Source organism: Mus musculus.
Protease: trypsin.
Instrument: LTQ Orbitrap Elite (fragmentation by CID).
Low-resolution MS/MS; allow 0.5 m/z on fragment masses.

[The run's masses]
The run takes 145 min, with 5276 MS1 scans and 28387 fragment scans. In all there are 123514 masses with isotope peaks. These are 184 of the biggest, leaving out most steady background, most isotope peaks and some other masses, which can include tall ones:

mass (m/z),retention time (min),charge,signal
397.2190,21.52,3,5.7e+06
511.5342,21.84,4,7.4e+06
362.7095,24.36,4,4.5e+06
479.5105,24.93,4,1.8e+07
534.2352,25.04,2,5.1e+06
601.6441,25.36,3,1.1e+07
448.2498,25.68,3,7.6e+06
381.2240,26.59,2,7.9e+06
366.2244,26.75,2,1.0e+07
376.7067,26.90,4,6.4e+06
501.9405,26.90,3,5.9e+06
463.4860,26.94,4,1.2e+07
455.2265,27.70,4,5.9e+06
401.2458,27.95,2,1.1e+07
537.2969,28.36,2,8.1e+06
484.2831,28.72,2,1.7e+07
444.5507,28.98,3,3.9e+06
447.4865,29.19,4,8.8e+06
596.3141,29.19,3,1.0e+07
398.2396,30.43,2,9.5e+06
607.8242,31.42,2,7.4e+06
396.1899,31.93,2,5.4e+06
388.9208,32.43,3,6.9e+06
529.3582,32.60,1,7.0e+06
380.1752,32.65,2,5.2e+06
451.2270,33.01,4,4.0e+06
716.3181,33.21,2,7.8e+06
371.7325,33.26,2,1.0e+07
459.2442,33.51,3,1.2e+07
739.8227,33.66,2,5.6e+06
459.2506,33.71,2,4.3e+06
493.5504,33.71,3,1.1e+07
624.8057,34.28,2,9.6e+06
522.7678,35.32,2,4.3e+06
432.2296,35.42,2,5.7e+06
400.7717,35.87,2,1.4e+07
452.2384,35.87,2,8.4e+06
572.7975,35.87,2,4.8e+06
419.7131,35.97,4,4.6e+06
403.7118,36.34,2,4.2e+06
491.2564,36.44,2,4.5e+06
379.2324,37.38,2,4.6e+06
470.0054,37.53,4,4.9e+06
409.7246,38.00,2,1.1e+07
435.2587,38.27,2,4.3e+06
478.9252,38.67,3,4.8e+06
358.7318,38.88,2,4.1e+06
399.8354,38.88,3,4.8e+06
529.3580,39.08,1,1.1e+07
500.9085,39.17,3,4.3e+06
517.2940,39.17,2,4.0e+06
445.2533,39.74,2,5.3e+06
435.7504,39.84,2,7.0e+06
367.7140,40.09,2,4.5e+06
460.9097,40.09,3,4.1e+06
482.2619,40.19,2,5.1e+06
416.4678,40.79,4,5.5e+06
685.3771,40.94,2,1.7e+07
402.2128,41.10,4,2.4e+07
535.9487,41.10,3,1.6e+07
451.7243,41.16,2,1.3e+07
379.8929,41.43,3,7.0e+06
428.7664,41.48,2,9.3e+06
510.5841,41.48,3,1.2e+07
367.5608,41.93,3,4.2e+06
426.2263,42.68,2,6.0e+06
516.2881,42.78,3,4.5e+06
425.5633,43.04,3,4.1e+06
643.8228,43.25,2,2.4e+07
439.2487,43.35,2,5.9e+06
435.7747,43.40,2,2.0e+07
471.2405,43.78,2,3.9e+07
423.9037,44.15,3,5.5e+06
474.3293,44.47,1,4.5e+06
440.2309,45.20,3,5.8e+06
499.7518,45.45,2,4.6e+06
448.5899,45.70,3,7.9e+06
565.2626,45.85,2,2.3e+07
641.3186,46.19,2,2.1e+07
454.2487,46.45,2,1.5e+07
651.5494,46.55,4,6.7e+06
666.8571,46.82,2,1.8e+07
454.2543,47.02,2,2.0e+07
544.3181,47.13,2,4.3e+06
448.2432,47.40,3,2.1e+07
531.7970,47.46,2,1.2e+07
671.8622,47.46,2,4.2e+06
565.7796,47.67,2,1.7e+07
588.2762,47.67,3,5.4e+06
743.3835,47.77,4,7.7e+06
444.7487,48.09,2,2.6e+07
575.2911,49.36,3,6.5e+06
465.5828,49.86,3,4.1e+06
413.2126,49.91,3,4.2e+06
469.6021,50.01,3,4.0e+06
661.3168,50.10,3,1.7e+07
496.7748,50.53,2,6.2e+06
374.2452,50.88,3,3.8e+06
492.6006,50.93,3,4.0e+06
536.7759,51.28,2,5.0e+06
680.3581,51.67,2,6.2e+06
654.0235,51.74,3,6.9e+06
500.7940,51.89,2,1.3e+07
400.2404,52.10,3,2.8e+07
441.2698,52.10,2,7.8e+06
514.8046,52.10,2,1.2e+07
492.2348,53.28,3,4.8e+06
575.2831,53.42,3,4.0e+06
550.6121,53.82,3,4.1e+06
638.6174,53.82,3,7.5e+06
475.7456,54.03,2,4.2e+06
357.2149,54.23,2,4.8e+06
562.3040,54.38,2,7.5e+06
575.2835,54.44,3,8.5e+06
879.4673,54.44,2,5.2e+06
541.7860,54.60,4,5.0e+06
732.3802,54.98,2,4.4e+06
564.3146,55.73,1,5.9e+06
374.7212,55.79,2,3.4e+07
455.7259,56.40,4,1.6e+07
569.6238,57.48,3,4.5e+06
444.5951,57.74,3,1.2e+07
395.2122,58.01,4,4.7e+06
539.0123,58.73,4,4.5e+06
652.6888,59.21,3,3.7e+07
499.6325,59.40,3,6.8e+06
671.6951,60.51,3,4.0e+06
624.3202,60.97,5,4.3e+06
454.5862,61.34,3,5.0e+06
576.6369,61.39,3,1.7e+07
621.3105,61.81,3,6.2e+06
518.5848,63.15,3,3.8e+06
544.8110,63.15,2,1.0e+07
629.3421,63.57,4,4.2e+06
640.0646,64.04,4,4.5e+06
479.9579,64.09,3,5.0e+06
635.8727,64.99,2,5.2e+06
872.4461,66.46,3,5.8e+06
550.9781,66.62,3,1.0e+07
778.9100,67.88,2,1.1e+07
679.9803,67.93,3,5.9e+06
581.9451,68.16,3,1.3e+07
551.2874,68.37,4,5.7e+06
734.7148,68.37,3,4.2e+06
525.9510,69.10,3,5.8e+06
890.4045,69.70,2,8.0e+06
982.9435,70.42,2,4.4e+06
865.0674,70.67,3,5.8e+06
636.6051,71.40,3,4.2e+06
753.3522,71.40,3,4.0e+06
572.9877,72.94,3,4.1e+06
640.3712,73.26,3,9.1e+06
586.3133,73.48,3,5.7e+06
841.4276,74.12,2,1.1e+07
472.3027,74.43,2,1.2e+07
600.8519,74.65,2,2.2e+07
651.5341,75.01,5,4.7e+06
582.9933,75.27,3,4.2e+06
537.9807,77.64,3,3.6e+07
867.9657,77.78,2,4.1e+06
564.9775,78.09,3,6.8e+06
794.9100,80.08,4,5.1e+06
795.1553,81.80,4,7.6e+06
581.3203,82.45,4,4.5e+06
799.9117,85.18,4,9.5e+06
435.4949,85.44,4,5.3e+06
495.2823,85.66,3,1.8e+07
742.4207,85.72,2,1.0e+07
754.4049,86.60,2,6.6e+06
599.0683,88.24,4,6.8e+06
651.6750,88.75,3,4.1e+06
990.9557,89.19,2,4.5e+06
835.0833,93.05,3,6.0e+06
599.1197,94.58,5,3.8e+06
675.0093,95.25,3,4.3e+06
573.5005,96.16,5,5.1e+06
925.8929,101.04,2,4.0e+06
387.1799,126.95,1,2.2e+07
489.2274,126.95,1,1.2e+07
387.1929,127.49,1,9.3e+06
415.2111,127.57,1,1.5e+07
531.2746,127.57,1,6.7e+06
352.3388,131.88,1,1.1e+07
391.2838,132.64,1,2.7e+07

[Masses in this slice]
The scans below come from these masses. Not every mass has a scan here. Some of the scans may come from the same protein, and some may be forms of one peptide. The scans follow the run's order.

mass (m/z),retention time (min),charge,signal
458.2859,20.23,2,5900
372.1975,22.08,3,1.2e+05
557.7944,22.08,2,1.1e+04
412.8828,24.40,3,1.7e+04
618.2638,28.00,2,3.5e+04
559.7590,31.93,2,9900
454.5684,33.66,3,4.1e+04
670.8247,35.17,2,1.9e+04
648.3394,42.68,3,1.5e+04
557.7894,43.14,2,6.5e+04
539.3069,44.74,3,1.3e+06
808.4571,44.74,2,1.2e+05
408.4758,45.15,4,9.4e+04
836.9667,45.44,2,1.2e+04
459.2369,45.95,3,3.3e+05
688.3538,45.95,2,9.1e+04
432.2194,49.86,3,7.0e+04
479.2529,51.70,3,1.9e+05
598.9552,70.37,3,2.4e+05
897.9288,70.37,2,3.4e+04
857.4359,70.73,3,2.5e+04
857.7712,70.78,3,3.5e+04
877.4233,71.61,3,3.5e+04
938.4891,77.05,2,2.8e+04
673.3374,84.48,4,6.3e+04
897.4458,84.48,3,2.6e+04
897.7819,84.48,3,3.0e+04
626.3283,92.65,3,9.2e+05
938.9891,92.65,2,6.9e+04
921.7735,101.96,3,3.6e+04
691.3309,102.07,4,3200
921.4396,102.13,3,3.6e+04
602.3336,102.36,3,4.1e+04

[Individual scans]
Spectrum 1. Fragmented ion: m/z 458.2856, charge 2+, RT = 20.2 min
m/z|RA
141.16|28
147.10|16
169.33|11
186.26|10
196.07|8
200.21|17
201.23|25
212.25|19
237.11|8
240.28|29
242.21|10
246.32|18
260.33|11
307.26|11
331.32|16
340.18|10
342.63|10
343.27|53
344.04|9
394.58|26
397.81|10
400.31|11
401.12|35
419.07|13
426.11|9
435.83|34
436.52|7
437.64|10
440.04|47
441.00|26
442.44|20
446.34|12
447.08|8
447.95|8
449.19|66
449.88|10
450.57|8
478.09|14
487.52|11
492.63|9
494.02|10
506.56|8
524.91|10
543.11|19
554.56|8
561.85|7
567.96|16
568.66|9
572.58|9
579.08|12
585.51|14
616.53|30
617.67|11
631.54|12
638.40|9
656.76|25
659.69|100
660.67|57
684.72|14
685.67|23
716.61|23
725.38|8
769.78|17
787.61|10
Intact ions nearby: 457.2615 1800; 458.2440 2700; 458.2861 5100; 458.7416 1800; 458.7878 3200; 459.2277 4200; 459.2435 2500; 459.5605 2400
Candidate: [Carbamidomethyl]-AKSQIALK (moderate, 80%)
Protein: Malate dehydrogenase, cytoplasmic (Mdh1, P14152), if the peptide is right
Peak assignments:
237.11	b4++
240.28	b2-NH3
260.33	y2
331.32	y3
449.19	prec-H2O++
554.56	y5-H2O
572.58	y5
585.51	b5
656.76	b6
659.69	y6
769.78	b7
787.61	y7

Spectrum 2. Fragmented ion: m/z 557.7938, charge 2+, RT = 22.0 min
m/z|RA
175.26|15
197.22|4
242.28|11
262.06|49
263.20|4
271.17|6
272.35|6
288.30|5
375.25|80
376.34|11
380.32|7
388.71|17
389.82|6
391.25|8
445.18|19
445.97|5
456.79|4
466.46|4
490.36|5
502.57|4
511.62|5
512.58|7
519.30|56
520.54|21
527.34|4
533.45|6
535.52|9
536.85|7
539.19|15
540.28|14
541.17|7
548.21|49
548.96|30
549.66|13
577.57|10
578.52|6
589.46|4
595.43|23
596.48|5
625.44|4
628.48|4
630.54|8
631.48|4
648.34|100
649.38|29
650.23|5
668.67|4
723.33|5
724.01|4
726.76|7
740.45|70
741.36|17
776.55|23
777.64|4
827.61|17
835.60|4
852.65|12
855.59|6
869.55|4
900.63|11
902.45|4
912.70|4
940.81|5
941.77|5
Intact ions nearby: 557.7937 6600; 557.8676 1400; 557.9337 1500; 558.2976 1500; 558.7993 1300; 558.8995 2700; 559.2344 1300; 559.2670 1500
Candidate: MRTHVDSLR (very high, 99%)
Protein: Apolipoprotein A-I (Apoa1, Q00623)
Peak assignments:
175.26	y1
375.25	y3
376.34	y3 iso1
490.36	y4
589.46	y5
625.44	b5
723.33	b6-NH3
740.45	b6
741.36	b6 iso1
827.61	y7 or b7

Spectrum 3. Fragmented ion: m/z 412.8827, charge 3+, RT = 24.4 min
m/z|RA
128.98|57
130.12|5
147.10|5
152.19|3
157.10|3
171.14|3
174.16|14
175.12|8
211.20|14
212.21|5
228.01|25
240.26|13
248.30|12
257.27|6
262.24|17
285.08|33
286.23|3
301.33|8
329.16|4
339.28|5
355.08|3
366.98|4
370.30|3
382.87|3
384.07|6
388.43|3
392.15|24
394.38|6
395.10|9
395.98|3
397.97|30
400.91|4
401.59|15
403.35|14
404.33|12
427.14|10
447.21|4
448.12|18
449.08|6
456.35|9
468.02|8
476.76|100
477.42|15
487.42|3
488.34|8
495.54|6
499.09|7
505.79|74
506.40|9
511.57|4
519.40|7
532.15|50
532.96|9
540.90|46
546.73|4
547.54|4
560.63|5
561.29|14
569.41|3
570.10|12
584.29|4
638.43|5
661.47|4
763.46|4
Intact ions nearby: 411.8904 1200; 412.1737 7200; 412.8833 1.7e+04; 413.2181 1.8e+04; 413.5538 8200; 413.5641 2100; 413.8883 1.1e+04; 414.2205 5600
Candidate: [Carbamidomethyl]-VQVNYKGESR (high, 85%)
Protein: Heat shock 70 kDa protein 1A (Hspa1a, Q61696) (or a close relative)
Peak assignments:
128.98	a1
262.24	y2
285.08	b2
370.30	y6++
384.07	b3
395.10	b6++
427.14	y7++
448.12	y4
449.08	y4 iso1
476.76	y8++
488.34	b8++
532.15	b9++
540.90	y9++
661.47	b5

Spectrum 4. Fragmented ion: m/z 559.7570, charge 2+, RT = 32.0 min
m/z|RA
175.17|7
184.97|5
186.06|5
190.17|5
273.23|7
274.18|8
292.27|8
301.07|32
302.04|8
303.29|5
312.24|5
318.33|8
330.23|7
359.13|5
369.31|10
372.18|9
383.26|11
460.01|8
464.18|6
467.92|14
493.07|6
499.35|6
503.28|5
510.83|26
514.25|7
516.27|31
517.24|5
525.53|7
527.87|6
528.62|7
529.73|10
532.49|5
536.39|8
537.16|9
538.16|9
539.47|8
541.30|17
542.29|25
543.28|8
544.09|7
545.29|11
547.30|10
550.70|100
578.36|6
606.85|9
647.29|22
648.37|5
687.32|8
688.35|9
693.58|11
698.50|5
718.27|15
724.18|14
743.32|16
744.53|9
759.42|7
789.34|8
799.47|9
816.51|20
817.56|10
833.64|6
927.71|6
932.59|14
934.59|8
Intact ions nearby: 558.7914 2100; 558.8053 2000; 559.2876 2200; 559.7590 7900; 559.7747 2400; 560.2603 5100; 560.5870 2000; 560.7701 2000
Candidate: EAEAAMFH[Carbamidomethyl]R (moderate, 75%)
Protein: a variant or close relative of Pyruvate kinase PKM (Pkm, P52480), if the peptide is right
Peak assignments:
175.17	y1
312.24	b3-H2O
330.23	b3
369.31	y2
383.26	b4-H2O
460.01	y7++
499.35	y3-NH3
516.27	y3
517.24	y3 iso1
550.70	prec-H2O++
647.29	y4
648.37	y4 iso1
718.27	y5
789.34	y6

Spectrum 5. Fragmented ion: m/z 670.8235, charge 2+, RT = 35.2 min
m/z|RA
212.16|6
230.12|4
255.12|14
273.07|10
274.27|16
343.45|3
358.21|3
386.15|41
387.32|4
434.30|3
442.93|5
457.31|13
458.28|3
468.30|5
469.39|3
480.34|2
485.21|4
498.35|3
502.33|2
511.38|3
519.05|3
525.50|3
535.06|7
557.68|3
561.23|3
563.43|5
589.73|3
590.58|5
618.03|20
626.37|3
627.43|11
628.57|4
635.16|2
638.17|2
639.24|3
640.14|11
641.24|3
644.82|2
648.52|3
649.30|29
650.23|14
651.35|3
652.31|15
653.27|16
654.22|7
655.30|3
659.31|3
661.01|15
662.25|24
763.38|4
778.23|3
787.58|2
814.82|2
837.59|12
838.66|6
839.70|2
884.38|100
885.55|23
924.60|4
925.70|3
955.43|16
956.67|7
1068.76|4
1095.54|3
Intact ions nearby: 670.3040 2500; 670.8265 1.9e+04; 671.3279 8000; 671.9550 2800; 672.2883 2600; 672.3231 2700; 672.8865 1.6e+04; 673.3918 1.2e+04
Candidate: [Carbamyl]-TQLAPHSEQMR (high, 90%)
Protein: Apolipoprotein A-I (Apoa1, Q00623)
Peak assignments:
255.12	b2-H2O
273.07	b2
358.21	a3
386.15	b3
387.32	b3 iso1
457.31	b4
458.28	b4 iso1
650.23	y5
651.35	y5 iso1
884.38	y7
885.55	y7 iso1
955.43	y8

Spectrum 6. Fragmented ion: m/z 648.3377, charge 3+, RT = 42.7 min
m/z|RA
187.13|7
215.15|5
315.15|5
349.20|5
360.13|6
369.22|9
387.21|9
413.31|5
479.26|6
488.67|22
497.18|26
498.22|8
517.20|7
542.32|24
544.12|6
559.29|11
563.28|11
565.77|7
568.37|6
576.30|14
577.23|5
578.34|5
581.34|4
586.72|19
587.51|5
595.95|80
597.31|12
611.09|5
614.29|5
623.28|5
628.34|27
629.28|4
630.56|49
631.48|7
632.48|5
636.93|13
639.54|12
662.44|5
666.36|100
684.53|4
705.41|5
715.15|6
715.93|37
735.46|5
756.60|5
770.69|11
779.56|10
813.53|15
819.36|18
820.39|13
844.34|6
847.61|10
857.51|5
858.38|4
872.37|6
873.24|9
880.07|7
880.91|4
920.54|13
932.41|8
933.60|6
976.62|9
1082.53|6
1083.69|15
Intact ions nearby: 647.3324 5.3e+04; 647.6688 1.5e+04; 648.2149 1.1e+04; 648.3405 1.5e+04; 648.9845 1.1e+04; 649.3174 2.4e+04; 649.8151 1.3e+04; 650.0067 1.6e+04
Candidate: LAELK[Carbamidomethyl]SNPTLNEYHTR (low, 45%) / [Carbamidomethyl]-LAELKSNPTLNEYHTR (very low, 15%) / LAE[Carbamidomethyl]LKSNPTLNEYHTR (very low, 10%)
Positional isomers that this scan does not fully resolve.
Protein: Apolipoprotein A-I (Apoa1, Q00623), if the peptide is right
Peak assignments for the first candidate:
413.31	y3
517.20	y8++
559.29	y4-NH3
563.28	b10++
565.77	y9++
576.30	y4
577.23	y4 iso1
666.36	y11++
684.53	b12++
705.41	y5
813.53	b7
819.36	y6
880.07	y14++
932.41	y7
933.60	y7 iso1

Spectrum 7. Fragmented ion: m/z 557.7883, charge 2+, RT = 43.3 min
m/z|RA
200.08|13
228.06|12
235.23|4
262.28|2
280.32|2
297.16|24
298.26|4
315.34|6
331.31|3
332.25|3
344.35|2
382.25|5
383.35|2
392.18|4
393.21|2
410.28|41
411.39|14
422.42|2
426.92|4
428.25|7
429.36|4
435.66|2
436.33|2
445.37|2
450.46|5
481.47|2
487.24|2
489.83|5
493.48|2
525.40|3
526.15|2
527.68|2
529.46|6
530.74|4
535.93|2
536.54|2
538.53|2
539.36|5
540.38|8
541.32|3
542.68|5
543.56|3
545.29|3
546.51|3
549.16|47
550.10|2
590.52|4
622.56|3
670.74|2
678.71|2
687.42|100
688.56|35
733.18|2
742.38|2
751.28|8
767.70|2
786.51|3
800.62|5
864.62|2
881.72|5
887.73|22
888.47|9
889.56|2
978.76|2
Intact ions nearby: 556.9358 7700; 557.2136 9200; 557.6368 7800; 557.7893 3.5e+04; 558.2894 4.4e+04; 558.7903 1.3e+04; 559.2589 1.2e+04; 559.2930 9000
Candidate: [Carbamidomethyl]-GLSLPPAC[Carbamidomethyl]SR (low, 60%)
Protein: Creatine kinase S-type, mitochondrial (Ckmt2, Q6P8J7), if the peptide is right
Peak assignments:
200.08	a2
228.06	b2
262.28	y2
297.16	b3-H2O
315.34	b3
410.28	b4-H2O
411.39	b4-H2O iso1
428.25	b4
493.48	y4
525.40	b5
549.16	prec-H2O++
590.52	y5
622.56	b6
687.42	y6
688.56	y6 iso1
800.62	y7
887.73	y8

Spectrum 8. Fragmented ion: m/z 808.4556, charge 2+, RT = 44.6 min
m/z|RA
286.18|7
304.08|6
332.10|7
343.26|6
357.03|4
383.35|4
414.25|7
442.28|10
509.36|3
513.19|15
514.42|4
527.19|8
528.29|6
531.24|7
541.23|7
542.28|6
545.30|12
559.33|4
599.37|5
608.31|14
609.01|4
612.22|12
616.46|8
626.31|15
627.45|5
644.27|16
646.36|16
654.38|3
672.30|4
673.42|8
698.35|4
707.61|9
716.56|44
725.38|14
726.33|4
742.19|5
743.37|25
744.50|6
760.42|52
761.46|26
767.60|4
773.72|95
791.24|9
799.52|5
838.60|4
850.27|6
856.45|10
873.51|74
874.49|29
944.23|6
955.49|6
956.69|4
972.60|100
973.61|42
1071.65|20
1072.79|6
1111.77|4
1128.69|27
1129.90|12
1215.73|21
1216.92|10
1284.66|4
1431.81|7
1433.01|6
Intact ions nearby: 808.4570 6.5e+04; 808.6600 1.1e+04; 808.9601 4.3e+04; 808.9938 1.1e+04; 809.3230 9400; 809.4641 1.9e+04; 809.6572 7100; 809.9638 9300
Candidate: AISESGVVINTNVGKK (very high, 99%)
Protein: Carboxylesterase 1C (Ces1c, P23953)
Peak assignments:
332.10	y3
414.25	y4-NH3
545.30	b6 or y5
599.37	y12-H2O++
608.31	y12++
616.46	a7
626.31	b7-H2O
627.45	b7-H2O iso1
644.27	b7
646.36	y6
707.61	y14-H2O++
716.56	y14++
725.38	b8-H2O
726.33	b8-H2O iso1
743.37	b8
744.50	b8 iso1
760.42	y7
761.46	y7 iso1
799.52	prec-H2O++
838.60	b9-H2O
856.45	b9
873.51	y8
874.49	y8 iso1
955.49	y9-NH3
972.60	y9
973.61	y9 iso1
1071.65	y10
1072.79	y10 iso1
1128.69	y11
1215.73	y12
1216.92	y12 iso1
1284.66	b13
1431.81	y14
1433.01	y14 iso1

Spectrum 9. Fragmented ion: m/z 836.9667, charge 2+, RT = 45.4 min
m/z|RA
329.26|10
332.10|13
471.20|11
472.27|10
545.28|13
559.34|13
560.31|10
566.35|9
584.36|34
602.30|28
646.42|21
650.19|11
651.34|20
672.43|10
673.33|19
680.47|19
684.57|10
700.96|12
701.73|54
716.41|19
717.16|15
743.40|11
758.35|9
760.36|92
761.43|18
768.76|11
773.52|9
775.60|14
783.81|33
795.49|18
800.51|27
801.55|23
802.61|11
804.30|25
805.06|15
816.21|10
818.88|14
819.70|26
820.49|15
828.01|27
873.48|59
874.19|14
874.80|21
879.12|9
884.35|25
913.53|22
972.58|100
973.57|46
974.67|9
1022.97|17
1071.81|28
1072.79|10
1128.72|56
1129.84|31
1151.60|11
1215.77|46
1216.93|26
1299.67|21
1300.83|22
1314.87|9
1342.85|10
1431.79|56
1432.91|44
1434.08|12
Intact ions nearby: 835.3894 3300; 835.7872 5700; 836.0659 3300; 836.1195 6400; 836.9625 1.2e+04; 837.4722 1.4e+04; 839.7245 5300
Against scan 8, the neutral mass is about 57.02 Da heavier. The peaks in common include scan 8's y7, y8, y9, y10, y11, y12, y14 and y14++. Shifted by that mass: scan 8's b8 to 800.51, b9 to 913.53.
Candidate: [Carbamidomethyl]-AISESGVVINTNVGKK (low, 55%)
Protein: Carboxylesterase 1C (Ces1c, P23953), if the peptide is right
Peak assignments:
329.26	b3
545.28	b5 or y5
584.36	b6-H2O
602.30	b6
646.42	y6
673.33	a7 or y13++
716.41	y14++
743.40	y7-NH3
760.36	y7
761.43	y7 iso1
800.51	b8
828.01	prec-H2O++
873.48	y8
913.53	b9
972.58	y9
973.57	y9 iso1
1071.81	y10
1072.79	y10 iso1
1128.72	y11
1129.84	y11 iso1
1215.77	y12
1216.93	y12 iso1
1431.79	y14
1432.91	y14 iso1

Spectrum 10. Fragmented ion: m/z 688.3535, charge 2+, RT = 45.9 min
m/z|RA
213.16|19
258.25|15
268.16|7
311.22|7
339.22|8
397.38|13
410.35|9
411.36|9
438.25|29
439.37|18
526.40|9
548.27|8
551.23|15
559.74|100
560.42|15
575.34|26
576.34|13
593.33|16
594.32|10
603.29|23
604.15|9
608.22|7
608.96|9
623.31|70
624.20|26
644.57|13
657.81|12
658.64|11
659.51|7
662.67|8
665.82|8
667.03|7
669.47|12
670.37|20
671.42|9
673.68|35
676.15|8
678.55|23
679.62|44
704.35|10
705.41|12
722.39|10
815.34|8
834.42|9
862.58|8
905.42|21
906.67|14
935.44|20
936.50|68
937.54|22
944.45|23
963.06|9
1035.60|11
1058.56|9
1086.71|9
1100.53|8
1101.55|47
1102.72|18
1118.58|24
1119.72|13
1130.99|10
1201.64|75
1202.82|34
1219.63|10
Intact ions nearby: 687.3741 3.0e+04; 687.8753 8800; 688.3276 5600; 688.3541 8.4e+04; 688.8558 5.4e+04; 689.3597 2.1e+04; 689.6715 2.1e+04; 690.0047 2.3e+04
Candidate: [Carbamidomethyl]-LSPVAEEFRDR (high, 85%)
Protein: Apolipoprotein A-I (Apoa1, Q00623)
Peak assignments:
258.25	b2
559.74	y9++
575.34	y4-H2O
576.34	y4-H2O iso1
593.33	y4
603.29	y10++
679.62	prec-H2O++
704.35	y5-H2O
705.41	y5-NH3
722.39	y5
834.42	y6-NH3
905.42	y7-NH3
1086.71	b9
1100.53	y9-H2O
1101.55	y9-NH3
1102.72	y9-NH3 iso1
1118.58	y9
1119.72	y9 iso1
1201.64	b10
1202.82	b10 iso1

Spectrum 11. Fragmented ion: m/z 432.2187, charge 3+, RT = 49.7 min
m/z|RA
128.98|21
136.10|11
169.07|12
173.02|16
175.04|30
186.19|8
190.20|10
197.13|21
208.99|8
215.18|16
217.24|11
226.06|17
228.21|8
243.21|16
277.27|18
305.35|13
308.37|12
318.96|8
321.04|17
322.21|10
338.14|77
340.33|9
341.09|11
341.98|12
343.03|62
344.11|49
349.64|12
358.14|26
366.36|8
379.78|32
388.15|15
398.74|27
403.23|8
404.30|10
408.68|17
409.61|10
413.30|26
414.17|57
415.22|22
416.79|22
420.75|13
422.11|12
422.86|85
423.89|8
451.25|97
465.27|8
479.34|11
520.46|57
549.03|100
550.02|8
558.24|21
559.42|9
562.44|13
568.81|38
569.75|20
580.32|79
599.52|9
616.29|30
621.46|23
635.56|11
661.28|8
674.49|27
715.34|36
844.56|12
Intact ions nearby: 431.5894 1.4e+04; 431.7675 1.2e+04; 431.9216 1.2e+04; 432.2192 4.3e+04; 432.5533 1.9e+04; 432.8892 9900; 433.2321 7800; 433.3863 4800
Candidate: [Carbamidomethyl]-WKEDVELYR (low, 45%) / WK[Carbamidomethyl]EDVELYR (very low, 20%) / WKE[Carbamidomethyl]DVELYR (very low, 5%)
Positional isomers that this scan does not fully resolve.
Protein: Apolipoprotein A-I (Apoa1, Q00623), if the peptide is right
Peak assignments for the first candidate:
136.10	imm. Y
175.04	y1
338.14	y2
340.33	y5++
358.14	b5++
422.86	b6++
451.25	y3
479.34	b7++
580.32	y4
616.29	b4
661.28	y5-H2O
715.34	b5

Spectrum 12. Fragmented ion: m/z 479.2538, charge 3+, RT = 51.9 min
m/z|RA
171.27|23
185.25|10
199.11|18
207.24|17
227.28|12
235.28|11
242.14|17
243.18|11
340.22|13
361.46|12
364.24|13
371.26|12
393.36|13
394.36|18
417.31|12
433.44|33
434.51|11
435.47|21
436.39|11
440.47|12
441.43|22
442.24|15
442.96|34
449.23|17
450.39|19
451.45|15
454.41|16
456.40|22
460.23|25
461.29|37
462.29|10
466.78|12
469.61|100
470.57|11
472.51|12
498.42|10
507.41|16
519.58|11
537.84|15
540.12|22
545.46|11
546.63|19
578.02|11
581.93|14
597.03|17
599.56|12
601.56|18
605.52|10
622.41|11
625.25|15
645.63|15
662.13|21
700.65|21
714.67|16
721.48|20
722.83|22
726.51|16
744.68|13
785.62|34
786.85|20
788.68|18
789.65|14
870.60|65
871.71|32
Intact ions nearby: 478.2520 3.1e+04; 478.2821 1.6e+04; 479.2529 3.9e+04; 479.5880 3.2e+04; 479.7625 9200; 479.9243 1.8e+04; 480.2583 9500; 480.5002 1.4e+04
Candidate: unassigned

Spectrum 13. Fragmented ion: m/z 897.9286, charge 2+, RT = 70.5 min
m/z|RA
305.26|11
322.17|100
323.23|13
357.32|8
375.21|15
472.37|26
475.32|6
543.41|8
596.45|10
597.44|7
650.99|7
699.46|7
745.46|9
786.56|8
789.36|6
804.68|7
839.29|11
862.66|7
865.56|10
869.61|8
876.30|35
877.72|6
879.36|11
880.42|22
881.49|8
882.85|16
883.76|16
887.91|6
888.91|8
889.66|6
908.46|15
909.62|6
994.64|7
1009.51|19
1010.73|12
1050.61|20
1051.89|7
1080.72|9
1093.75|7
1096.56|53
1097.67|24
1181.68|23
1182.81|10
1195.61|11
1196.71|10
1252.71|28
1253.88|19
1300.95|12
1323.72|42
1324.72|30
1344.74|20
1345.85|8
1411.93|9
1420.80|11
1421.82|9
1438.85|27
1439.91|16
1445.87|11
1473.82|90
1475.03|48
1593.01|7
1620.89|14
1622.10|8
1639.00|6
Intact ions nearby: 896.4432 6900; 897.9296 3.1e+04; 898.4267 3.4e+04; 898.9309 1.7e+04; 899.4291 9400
Candidate: SLRDAGVSTYMYEFR (very high, 99%)
Protein: Carboxylesterase 1C (Ces1c, P23953)
Peak assignments:
305.26	y2-NH3
322.17	y2
357.32	b3
472.37	b4
543.41	b5
596.45	y4-H2O
699.46	b7
745.46	y5
786.56	b8
869.61	b9-H2O
888.91	prec-H2O++
908.46	y6
909.62	y6 iso1
1009.51	y7
1050.61	b10
1096.56	y8
1097.67	y8 iso1
1181.68	b11
1182.81	b11 iso1
1195.61	y9
1196.71	y9 iso1
1252.71	y10
1253.88	y10 iso1
1323.72	y11
1324.72	y11 iso1
1344.74	b12
1345.85	b12 iso1
1420.80	y12-H2O
1421.82	y12-H2O iso1
1438.85	y12
1439.91	y12 iso1
1473.82	b13
1620.89	b14

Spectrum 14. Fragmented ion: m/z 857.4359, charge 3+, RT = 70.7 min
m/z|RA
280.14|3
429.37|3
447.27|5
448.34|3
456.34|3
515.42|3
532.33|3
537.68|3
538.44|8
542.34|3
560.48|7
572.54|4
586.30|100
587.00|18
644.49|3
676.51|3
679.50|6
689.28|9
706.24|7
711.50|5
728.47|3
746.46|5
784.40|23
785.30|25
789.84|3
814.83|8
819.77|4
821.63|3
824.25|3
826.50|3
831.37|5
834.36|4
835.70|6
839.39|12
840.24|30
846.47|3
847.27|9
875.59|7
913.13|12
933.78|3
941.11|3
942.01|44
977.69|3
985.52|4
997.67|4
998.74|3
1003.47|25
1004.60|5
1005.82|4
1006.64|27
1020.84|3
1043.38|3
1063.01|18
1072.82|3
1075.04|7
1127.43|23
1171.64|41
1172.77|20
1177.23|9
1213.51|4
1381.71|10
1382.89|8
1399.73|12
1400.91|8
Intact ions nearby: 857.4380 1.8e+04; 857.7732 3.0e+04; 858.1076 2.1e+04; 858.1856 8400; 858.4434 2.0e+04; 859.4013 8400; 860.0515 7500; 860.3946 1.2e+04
Candidate: FAVELEGEQPISVPPSTNHTVYR (very high, 99%)
Protein: Delta-1-pyrroline-5-carboxylate dehydrogenase, mitochondrial (Aldh4a1, Q8CHT0)
Peak assignments:
447.27	b4
532.33	a5
538.44	y4
542.34	b5-H2O
586.30	y10++
679.50	y12++
689.28	b6
728.47	b7-H2O
746.46	b7
784.40	y14++
839.39	y15-H2O++
913.13	y16++
985.52	b9-H2O
1003.47	b9
1004.60	b9 iso1
1063.01	y19++
1127.43	y20++
1171.64	y10
1172.77	y10 iso1
1213.51	b11
1381.71	b13-H2O
1382.89	b13-H2O iso1
1399.73	b13
1400.91	b13 iso1

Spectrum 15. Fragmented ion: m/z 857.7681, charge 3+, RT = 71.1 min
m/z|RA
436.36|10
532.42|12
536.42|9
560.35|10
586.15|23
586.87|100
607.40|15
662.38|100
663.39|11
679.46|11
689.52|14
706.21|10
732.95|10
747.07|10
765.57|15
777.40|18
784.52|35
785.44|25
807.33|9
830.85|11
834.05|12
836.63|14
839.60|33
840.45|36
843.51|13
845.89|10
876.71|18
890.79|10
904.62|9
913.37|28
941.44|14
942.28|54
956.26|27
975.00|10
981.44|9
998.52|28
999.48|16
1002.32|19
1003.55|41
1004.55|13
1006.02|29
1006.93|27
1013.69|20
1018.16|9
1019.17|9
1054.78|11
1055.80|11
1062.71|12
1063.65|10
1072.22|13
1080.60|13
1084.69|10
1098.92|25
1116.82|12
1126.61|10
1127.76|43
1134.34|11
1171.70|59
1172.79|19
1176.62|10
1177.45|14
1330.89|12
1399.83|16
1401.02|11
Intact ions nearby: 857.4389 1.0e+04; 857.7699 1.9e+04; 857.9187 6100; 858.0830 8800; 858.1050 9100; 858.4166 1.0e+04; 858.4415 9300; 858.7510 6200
Candidate: FAVELEGEQPISVPPSTNHTVYR selected as M+1 (low, 40%)
Protein: Delta-1-pyrroline-5-carboxylate dehydrogenase, mitochondrial (Aldh4a1, Q8CHT0), if the peptide is right
Peak assignments:
560.35	b5
607.40	b11++
679.46	y12++
689.52	b6
784.52	y14++
839.60	y15-H2O++
913.37	y16++
941.44	y17++
1003.55	b9
1004.55	b9 iso1
1006.02	y18++
1062.71	y19++
1171.70	y10
1172.79	y10 iso1
1176.62	y21++
1399.83	b13
1401.02	b13 iso1

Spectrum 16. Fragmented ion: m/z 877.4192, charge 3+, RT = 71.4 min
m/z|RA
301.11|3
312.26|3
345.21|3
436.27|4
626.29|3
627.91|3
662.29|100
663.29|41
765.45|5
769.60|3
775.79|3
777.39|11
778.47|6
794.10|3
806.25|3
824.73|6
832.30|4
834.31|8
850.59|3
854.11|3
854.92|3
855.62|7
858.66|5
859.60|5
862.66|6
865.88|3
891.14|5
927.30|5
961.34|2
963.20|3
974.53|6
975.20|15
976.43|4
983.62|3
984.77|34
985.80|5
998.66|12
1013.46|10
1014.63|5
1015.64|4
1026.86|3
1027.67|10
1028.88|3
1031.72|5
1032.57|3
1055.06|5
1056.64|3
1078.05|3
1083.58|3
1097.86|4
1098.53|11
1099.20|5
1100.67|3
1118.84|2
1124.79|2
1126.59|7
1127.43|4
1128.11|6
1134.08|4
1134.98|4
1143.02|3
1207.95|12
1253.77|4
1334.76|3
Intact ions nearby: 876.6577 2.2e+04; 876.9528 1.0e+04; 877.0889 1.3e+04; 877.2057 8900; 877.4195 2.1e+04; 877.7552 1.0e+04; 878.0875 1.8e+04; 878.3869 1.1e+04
Candidate: none found

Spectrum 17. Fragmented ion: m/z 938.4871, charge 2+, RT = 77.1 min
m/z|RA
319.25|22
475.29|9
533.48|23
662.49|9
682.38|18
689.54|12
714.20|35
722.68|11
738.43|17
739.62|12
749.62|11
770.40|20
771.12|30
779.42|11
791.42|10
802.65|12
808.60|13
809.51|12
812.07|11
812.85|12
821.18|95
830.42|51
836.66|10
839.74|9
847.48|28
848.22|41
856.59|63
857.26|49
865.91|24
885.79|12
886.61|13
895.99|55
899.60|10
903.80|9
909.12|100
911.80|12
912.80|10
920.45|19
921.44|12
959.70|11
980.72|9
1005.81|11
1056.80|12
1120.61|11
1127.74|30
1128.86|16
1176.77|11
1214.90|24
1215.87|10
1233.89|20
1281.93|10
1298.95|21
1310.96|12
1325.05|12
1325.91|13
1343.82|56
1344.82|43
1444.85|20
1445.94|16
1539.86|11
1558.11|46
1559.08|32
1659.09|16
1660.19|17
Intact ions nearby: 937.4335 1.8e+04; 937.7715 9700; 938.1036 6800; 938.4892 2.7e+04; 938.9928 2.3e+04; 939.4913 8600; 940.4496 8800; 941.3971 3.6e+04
Candidate: no reliable match

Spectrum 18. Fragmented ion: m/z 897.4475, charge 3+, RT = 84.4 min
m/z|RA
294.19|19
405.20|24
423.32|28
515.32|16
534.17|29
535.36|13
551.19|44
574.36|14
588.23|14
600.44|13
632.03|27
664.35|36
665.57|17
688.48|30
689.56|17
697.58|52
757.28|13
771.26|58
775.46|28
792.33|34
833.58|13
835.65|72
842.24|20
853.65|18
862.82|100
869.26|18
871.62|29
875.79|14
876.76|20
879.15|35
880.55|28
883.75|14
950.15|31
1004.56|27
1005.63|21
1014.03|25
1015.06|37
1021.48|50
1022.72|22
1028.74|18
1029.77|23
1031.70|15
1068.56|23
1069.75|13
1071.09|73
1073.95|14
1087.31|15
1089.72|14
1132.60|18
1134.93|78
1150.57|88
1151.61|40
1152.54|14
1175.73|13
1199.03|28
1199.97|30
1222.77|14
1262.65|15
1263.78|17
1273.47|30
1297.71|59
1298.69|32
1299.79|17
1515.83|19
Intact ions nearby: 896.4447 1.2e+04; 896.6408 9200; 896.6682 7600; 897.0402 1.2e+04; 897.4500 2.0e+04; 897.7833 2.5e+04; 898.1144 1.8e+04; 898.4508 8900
Candidate: KRIEGGSSNVFSMFEQTQIQEFK (very high, 99%)
Protein: Myosin regulatory light chain 2, ventricular/cardiac muscle isoform (Myl2, P51667)
Peak assignments:
294.19	y2
405.20	y3-H2O
423.32	y3
551.19	y4
588.23	b11++
632.03	b12++
664.35	y5
688.48	b13-H2O++
697.58	b13++
771.26	b14++
775.46	y6-NH3
792.33	y6
835.65	b15++
950.15	b17++
1014.03	b18++
1021.48	y8
1132.60	y9-H2O
1134.93	b20++
1150.57	y9
1151.61	y9 iso1
1175.73	b11
1199.03	b21++
1262.65	b12
1263.78	b22-H2O++
1297.71	y10
1298.69	y10 iso1
1515.83	y12

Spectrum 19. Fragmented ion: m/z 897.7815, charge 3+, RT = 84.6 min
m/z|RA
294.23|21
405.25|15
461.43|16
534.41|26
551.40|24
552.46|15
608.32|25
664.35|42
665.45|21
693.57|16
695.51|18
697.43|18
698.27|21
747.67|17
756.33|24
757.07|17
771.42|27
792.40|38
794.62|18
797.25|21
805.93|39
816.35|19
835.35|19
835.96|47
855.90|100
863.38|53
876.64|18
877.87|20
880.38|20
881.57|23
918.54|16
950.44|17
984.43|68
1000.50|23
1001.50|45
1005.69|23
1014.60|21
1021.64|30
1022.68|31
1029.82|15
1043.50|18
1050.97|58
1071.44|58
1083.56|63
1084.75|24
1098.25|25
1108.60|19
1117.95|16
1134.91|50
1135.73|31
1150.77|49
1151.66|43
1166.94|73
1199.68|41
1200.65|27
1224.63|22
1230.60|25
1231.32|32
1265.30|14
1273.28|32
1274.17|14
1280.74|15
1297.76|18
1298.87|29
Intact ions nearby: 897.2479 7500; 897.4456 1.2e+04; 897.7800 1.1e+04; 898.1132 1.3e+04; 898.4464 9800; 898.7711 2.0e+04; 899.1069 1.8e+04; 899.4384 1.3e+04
Against scan 18, this peptide measures about 1.00 Da heavier. Recurring here: that scan's b20++, y2, y4, y5, y6, y8, y9 and y10.
Candidate: KRIEGGSSN[Deamidated]VFSMFEQTQIQEFK (low, 55%) / KR[Deamidated]IEGGSSNVFSMFEQTQIQEFK (very low, 25%)
Positional isomers that this scan does not fully resolve.
Protein: Myosin regulatory light chain 2, ventricular/cardiac muscle isoform (Myl2, P51667), if the peptide is right
Peak assignments for the first candidate:
294.23	y2
405.25	y3-H2O
551.40	y4
664.35	y5
665.45	y5 iso1
698.27	b13++
771.42	b14++
792.40	y6
835.96	b15++
881.57	y14++
950.44	b17++
1005.69	b18-H2O++
1014.60	b18++
1021.64	y8
1071.44	b19++
1134.91	b20++
1150.77	y9
1151.66	y9 iso1
1199.68	b21++
1273.28	b22++
1280.74	y10-NH3
1297.76	y10

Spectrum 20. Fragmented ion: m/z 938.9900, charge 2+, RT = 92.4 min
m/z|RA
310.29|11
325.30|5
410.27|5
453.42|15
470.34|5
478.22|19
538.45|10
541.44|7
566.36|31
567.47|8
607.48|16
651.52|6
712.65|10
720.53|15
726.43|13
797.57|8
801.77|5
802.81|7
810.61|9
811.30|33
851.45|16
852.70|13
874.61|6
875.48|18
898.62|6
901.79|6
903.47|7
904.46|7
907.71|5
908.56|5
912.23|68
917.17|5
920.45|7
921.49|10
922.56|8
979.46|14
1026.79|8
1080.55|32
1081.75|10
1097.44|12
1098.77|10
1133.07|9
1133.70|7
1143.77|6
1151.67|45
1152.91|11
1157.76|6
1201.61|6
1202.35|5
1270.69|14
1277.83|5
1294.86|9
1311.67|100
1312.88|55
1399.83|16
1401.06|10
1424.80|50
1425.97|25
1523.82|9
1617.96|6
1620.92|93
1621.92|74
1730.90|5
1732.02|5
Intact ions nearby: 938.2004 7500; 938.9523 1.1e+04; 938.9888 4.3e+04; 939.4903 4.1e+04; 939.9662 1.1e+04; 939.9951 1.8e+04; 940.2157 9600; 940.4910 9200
Candidate: AGKPVIC[Carbamidomethyl]ATQMLESMIK (very high, 99%)
Protein: Pyruvate kinase PKM (Pkm, P52480)
Peak assignments:
453.42	b5
478.22	y4
538.45	a6
566.36	b6
567.47	b6 iso1
607.48	y5
720.53	y6
726.43	b7
797.57	b8
811.30	y14++
851.45	y7
898.62	b9
903.47	y16++
979.46	y8
1026.79	b10
1080.55	y9
1081.75	y9 iso1
1133.70	y10-H2O
1151.67	y10
1157.76	b11
1270.69	b12
1311.67	y11
1399.83	b13
1424.80	y12
1425.97	y12 iso1
1523.82	y13
1617.96	b15
1620.92	y14
1621.92	y14 iso1

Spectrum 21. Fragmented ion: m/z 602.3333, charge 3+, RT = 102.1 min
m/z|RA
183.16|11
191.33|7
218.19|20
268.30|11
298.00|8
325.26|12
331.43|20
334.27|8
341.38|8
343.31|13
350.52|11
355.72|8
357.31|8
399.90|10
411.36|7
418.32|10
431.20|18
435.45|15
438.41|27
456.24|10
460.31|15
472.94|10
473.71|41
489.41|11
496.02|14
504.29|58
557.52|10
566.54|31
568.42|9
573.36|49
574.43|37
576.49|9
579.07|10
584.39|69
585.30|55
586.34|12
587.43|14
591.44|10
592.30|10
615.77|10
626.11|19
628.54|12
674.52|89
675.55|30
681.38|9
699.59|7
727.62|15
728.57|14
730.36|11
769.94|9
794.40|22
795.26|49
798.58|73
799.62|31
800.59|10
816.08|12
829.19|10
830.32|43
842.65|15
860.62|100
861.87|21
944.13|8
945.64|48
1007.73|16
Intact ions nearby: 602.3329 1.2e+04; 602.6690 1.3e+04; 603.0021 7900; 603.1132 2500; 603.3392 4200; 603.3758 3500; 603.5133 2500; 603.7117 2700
Candidate: [Carbamidomethyl]-LKAEEVAFWTELLAK (very low, 35%) / LK[Carbamidomethyl]AEEVAFWTELLAK (very low, 20%) / LKAEE[Carbamidomethyl]VAFWTELLAK (very low, 5%) / LKAE[Carbamidomethyl]EVAFWTELLAK (very low, 5%)
Positional isomers that this scan does not fully resolve.
Protein: Carboxylesterase 1C (Ces1c, P23953), if the peptide is right
Peak assignments for the first candidate:
218.19	y2
331.43	y3
399.90	b7++
431.20	y7++
473.71	b8++
504.29	y8++
557.52	b9-H2O++
566.54	b9++
573.36	y5
628.54	b5
674.52	y6
675.55	y6 iso1
681.38	b11++
699.59	a6
727.62	b6
794.40	b13++
798.58	b7
799.62	b7 iso1
830.32	b14++
860.62	y7
945.64	b8
1007.73	y8

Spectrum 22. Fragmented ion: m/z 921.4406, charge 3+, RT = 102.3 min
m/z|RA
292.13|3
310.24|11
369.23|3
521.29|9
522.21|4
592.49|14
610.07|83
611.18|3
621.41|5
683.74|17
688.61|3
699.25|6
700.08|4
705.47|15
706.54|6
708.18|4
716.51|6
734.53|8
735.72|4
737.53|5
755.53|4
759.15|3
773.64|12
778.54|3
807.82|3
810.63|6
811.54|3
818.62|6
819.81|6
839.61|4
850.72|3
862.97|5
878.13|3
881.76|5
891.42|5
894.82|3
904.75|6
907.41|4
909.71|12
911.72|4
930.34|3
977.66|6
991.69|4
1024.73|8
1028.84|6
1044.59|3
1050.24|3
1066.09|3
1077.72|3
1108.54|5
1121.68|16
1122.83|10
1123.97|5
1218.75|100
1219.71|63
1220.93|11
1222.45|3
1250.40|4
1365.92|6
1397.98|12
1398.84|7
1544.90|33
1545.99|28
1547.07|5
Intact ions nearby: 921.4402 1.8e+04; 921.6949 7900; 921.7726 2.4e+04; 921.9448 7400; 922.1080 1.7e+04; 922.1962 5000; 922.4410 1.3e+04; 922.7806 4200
Candidate: FSKEEIDQMFAAFPPDVTGNLDYK (high, 90%)
Protein: Myosin regulatory light chain 2, ventricular/cardiac muscle isoform (Myl2, P51667)
Peak assignments:
310.24	y2
521.29	y4-NH3
522.21	y4-NH3 iso1
610.07	y11++
621.41	b5
683.74	y12++
716.51	b6-H2O
734.53	b6
735.72	b6 iso1
810.63	y7
811.54	y7 iso1
909.71	y8
977.66	b8
1024.73	y9
1108.54	b9
1121.68	y10
1122.83	y10 iso1
1218.75	y11
1219.71	y11 iso1
1365.92	y12
1397.98	b12
1398.84	b12 iso1
1544.90	b13
1545.99	b13 iso1

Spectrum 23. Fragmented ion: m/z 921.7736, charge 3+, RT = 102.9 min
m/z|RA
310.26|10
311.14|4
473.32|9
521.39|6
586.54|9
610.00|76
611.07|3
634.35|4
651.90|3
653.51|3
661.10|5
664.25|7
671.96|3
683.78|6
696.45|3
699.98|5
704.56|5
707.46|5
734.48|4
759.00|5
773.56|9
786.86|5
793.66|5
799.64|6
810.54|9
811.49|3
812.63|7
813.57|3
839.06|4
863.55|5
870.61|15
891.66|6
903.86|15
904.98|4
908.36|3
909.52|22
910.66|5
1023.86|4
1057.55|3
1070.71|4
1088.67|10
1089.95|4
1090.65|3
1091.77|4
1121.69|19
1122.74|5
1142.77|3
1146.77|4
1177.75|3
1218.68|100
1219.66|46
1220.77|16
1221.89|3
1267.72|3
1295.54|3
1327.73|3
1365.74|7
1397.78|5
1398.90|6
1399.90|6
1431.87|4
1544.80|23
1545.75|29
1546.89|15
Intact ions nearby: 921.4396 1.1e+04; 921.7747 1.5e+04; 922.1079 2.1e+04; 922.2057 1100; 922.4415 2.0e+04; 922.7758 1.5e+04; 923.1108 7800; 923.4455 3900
Candidate: FSKEEIDQMFAAFPPDVTGNLDYK selected as M+1 (low, 50%) / FSKEEIDQ[Deamidated]MFAAFPPDVTGNLDYK (very low, 35%)
The 1 Da shift has two readings: isotope or deamidation.
Protein: Myosin regulatory light chain 2, ventricular/cardiac muscle isoform (Myl2, P51667)
Peak assignments for the first candidate:
310.26	y2
521.39	y4-NH3
610.00	y11++
634.35	y5-H2O
734.48	b6
810.54	y7
811.49	y7 iso1
909.52	y8
910.66	y8 iso1
1090.65	b9-H2O
1121.69	y10
1122.74	y10 iso1
1218.68	y11
1219.66	y11 iso1
1365.74	y12
1397.78	b12
1544.80	b13

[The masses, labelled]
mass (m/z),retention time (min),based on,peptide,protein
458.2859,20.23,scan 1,[Carbamidomethyl]-AKSQIALK (uncertain),"Mdh1, if the peptide is right"
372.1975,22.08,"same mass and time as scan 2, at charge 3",MRTHVDSLR,Apoa1
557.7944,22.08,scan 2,MRTHVDSLR,Apoa1
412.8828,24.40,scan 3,[Carbamidomethyl]-VQVNYKGESR,Hspa1a (or a close relative)
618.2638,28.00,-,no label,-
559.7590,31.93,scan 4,EAEAAMFH[Carbamidomethyl]R (uncertain),"a variant or close relative of Pkm, if the peptide is right"
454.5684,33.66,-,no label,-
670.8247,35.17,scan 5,[Carbamyl]-TQLAPHSEQMR,Apoa1
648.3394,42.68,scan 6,LAELK[Carbamidomethyl]SNPTLNEYHTR (only a guess),"Apoa1, if the peptide is right"
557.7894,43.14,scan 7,[Carbamidomethyl]-GLSLPPAC[Carbamidomethyl]SR (uncertain),"Ckmt2, if the peptide is right"
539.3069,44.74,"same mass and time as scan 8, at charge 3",AISESGVVINTNVGKK,Ces1c
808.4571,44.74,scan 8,AISESGVVINTNVGKK,Ces1c
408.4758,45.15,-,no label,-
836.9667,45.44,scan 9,[Carbamidomethyl]-AISESGVVINTNVGKK (uncertain),"Ces1c, if the peptide is right"
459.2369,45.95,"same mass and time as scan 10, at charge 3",[Carbamidomethyl]-LSPVAEEFRDR,Apoa1
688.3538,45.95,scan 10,[Carbamidomethyl]-LSPVAEEFRDR,Apoa1
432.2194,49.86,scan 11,[Carbamidomethyl]-WKEDVELYR (only a guess),"Apoa1, if the peptide is right"
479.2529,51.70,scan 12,no label,-
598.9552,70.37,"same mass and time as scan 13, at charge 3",SLRDAGVSTYMYEFR,Ces1c
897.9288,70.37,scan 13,SLRDAGVSTYMYEFR,Ces1c
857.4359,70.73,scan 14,FAVELEGEQPISVPPSTNHTVYR,Aldh4a1
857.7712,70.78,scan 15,FAVELEGEQPISVPPSTNHTVYR selected as M+1 (only a guess),"Aldh4a1, if the peptide is right"
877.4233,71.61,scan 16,no label,-
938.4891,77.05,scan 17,no label,-
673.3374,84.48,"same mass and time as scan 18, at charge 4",KRIEGGSSNVFSMFEQTQIQEFK,Myl2
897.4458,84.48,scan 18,KRIEGGSSNVFSMFEQTQIQEFK,Myl2
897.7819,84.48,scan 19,KRIEGGSSN[Deamidated]VFSMFEQTQIQEFK (uncertain),"Myl2, if the peptide is right"
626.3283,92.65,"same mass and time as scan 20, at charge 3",AGKPVIC[Carbamidomethyl]ATQMLESMIK,Pkm
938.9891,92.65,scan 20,AGKPVIC[Carbamidomethyl]ATQMLESMIK,Pkm
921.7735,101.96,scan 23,FSKEEIDQMFAAFPPDVTGNLDYK selected as M+1 (uncertain),Myl2
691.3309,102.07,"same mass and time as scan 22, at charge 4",FSKEEIDQMFAAFPPDVTGNLDYK,Myl2
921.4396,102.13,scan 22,FSKEEIDQMFAAFPPDVTGNLDYK,Myl2
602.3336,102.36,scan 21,[Carbamidomethyl]-LKAEEVAFWTELLAK (only a guess),"Ces1c, if the peptide is right"

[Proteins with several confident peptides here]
- Scans 2, 5 and 10: 3 peptides of Apolipoprotein A-I (Apoa1, Q00623). These scans cover residues 164-194 of its 264 residues. Scans 6 and 11 may belong here too.
- Scans 8 and 13: 2 peptides of Carboxylesterase 1C (Ces1c, P23953). These scans cover residues 243-258 and 423-437 of its 554 residues. Scans 9 and 21 may belong here too.
- Scans 18, 22 and 23: 2 peptides of Myosin regulatory light chain 2, ventricular/cardiac muscle isoform (Myl2, P51667). These scans cover residues 8-30 and 130-153 of its 166 residues. Scan 19 may belong here too.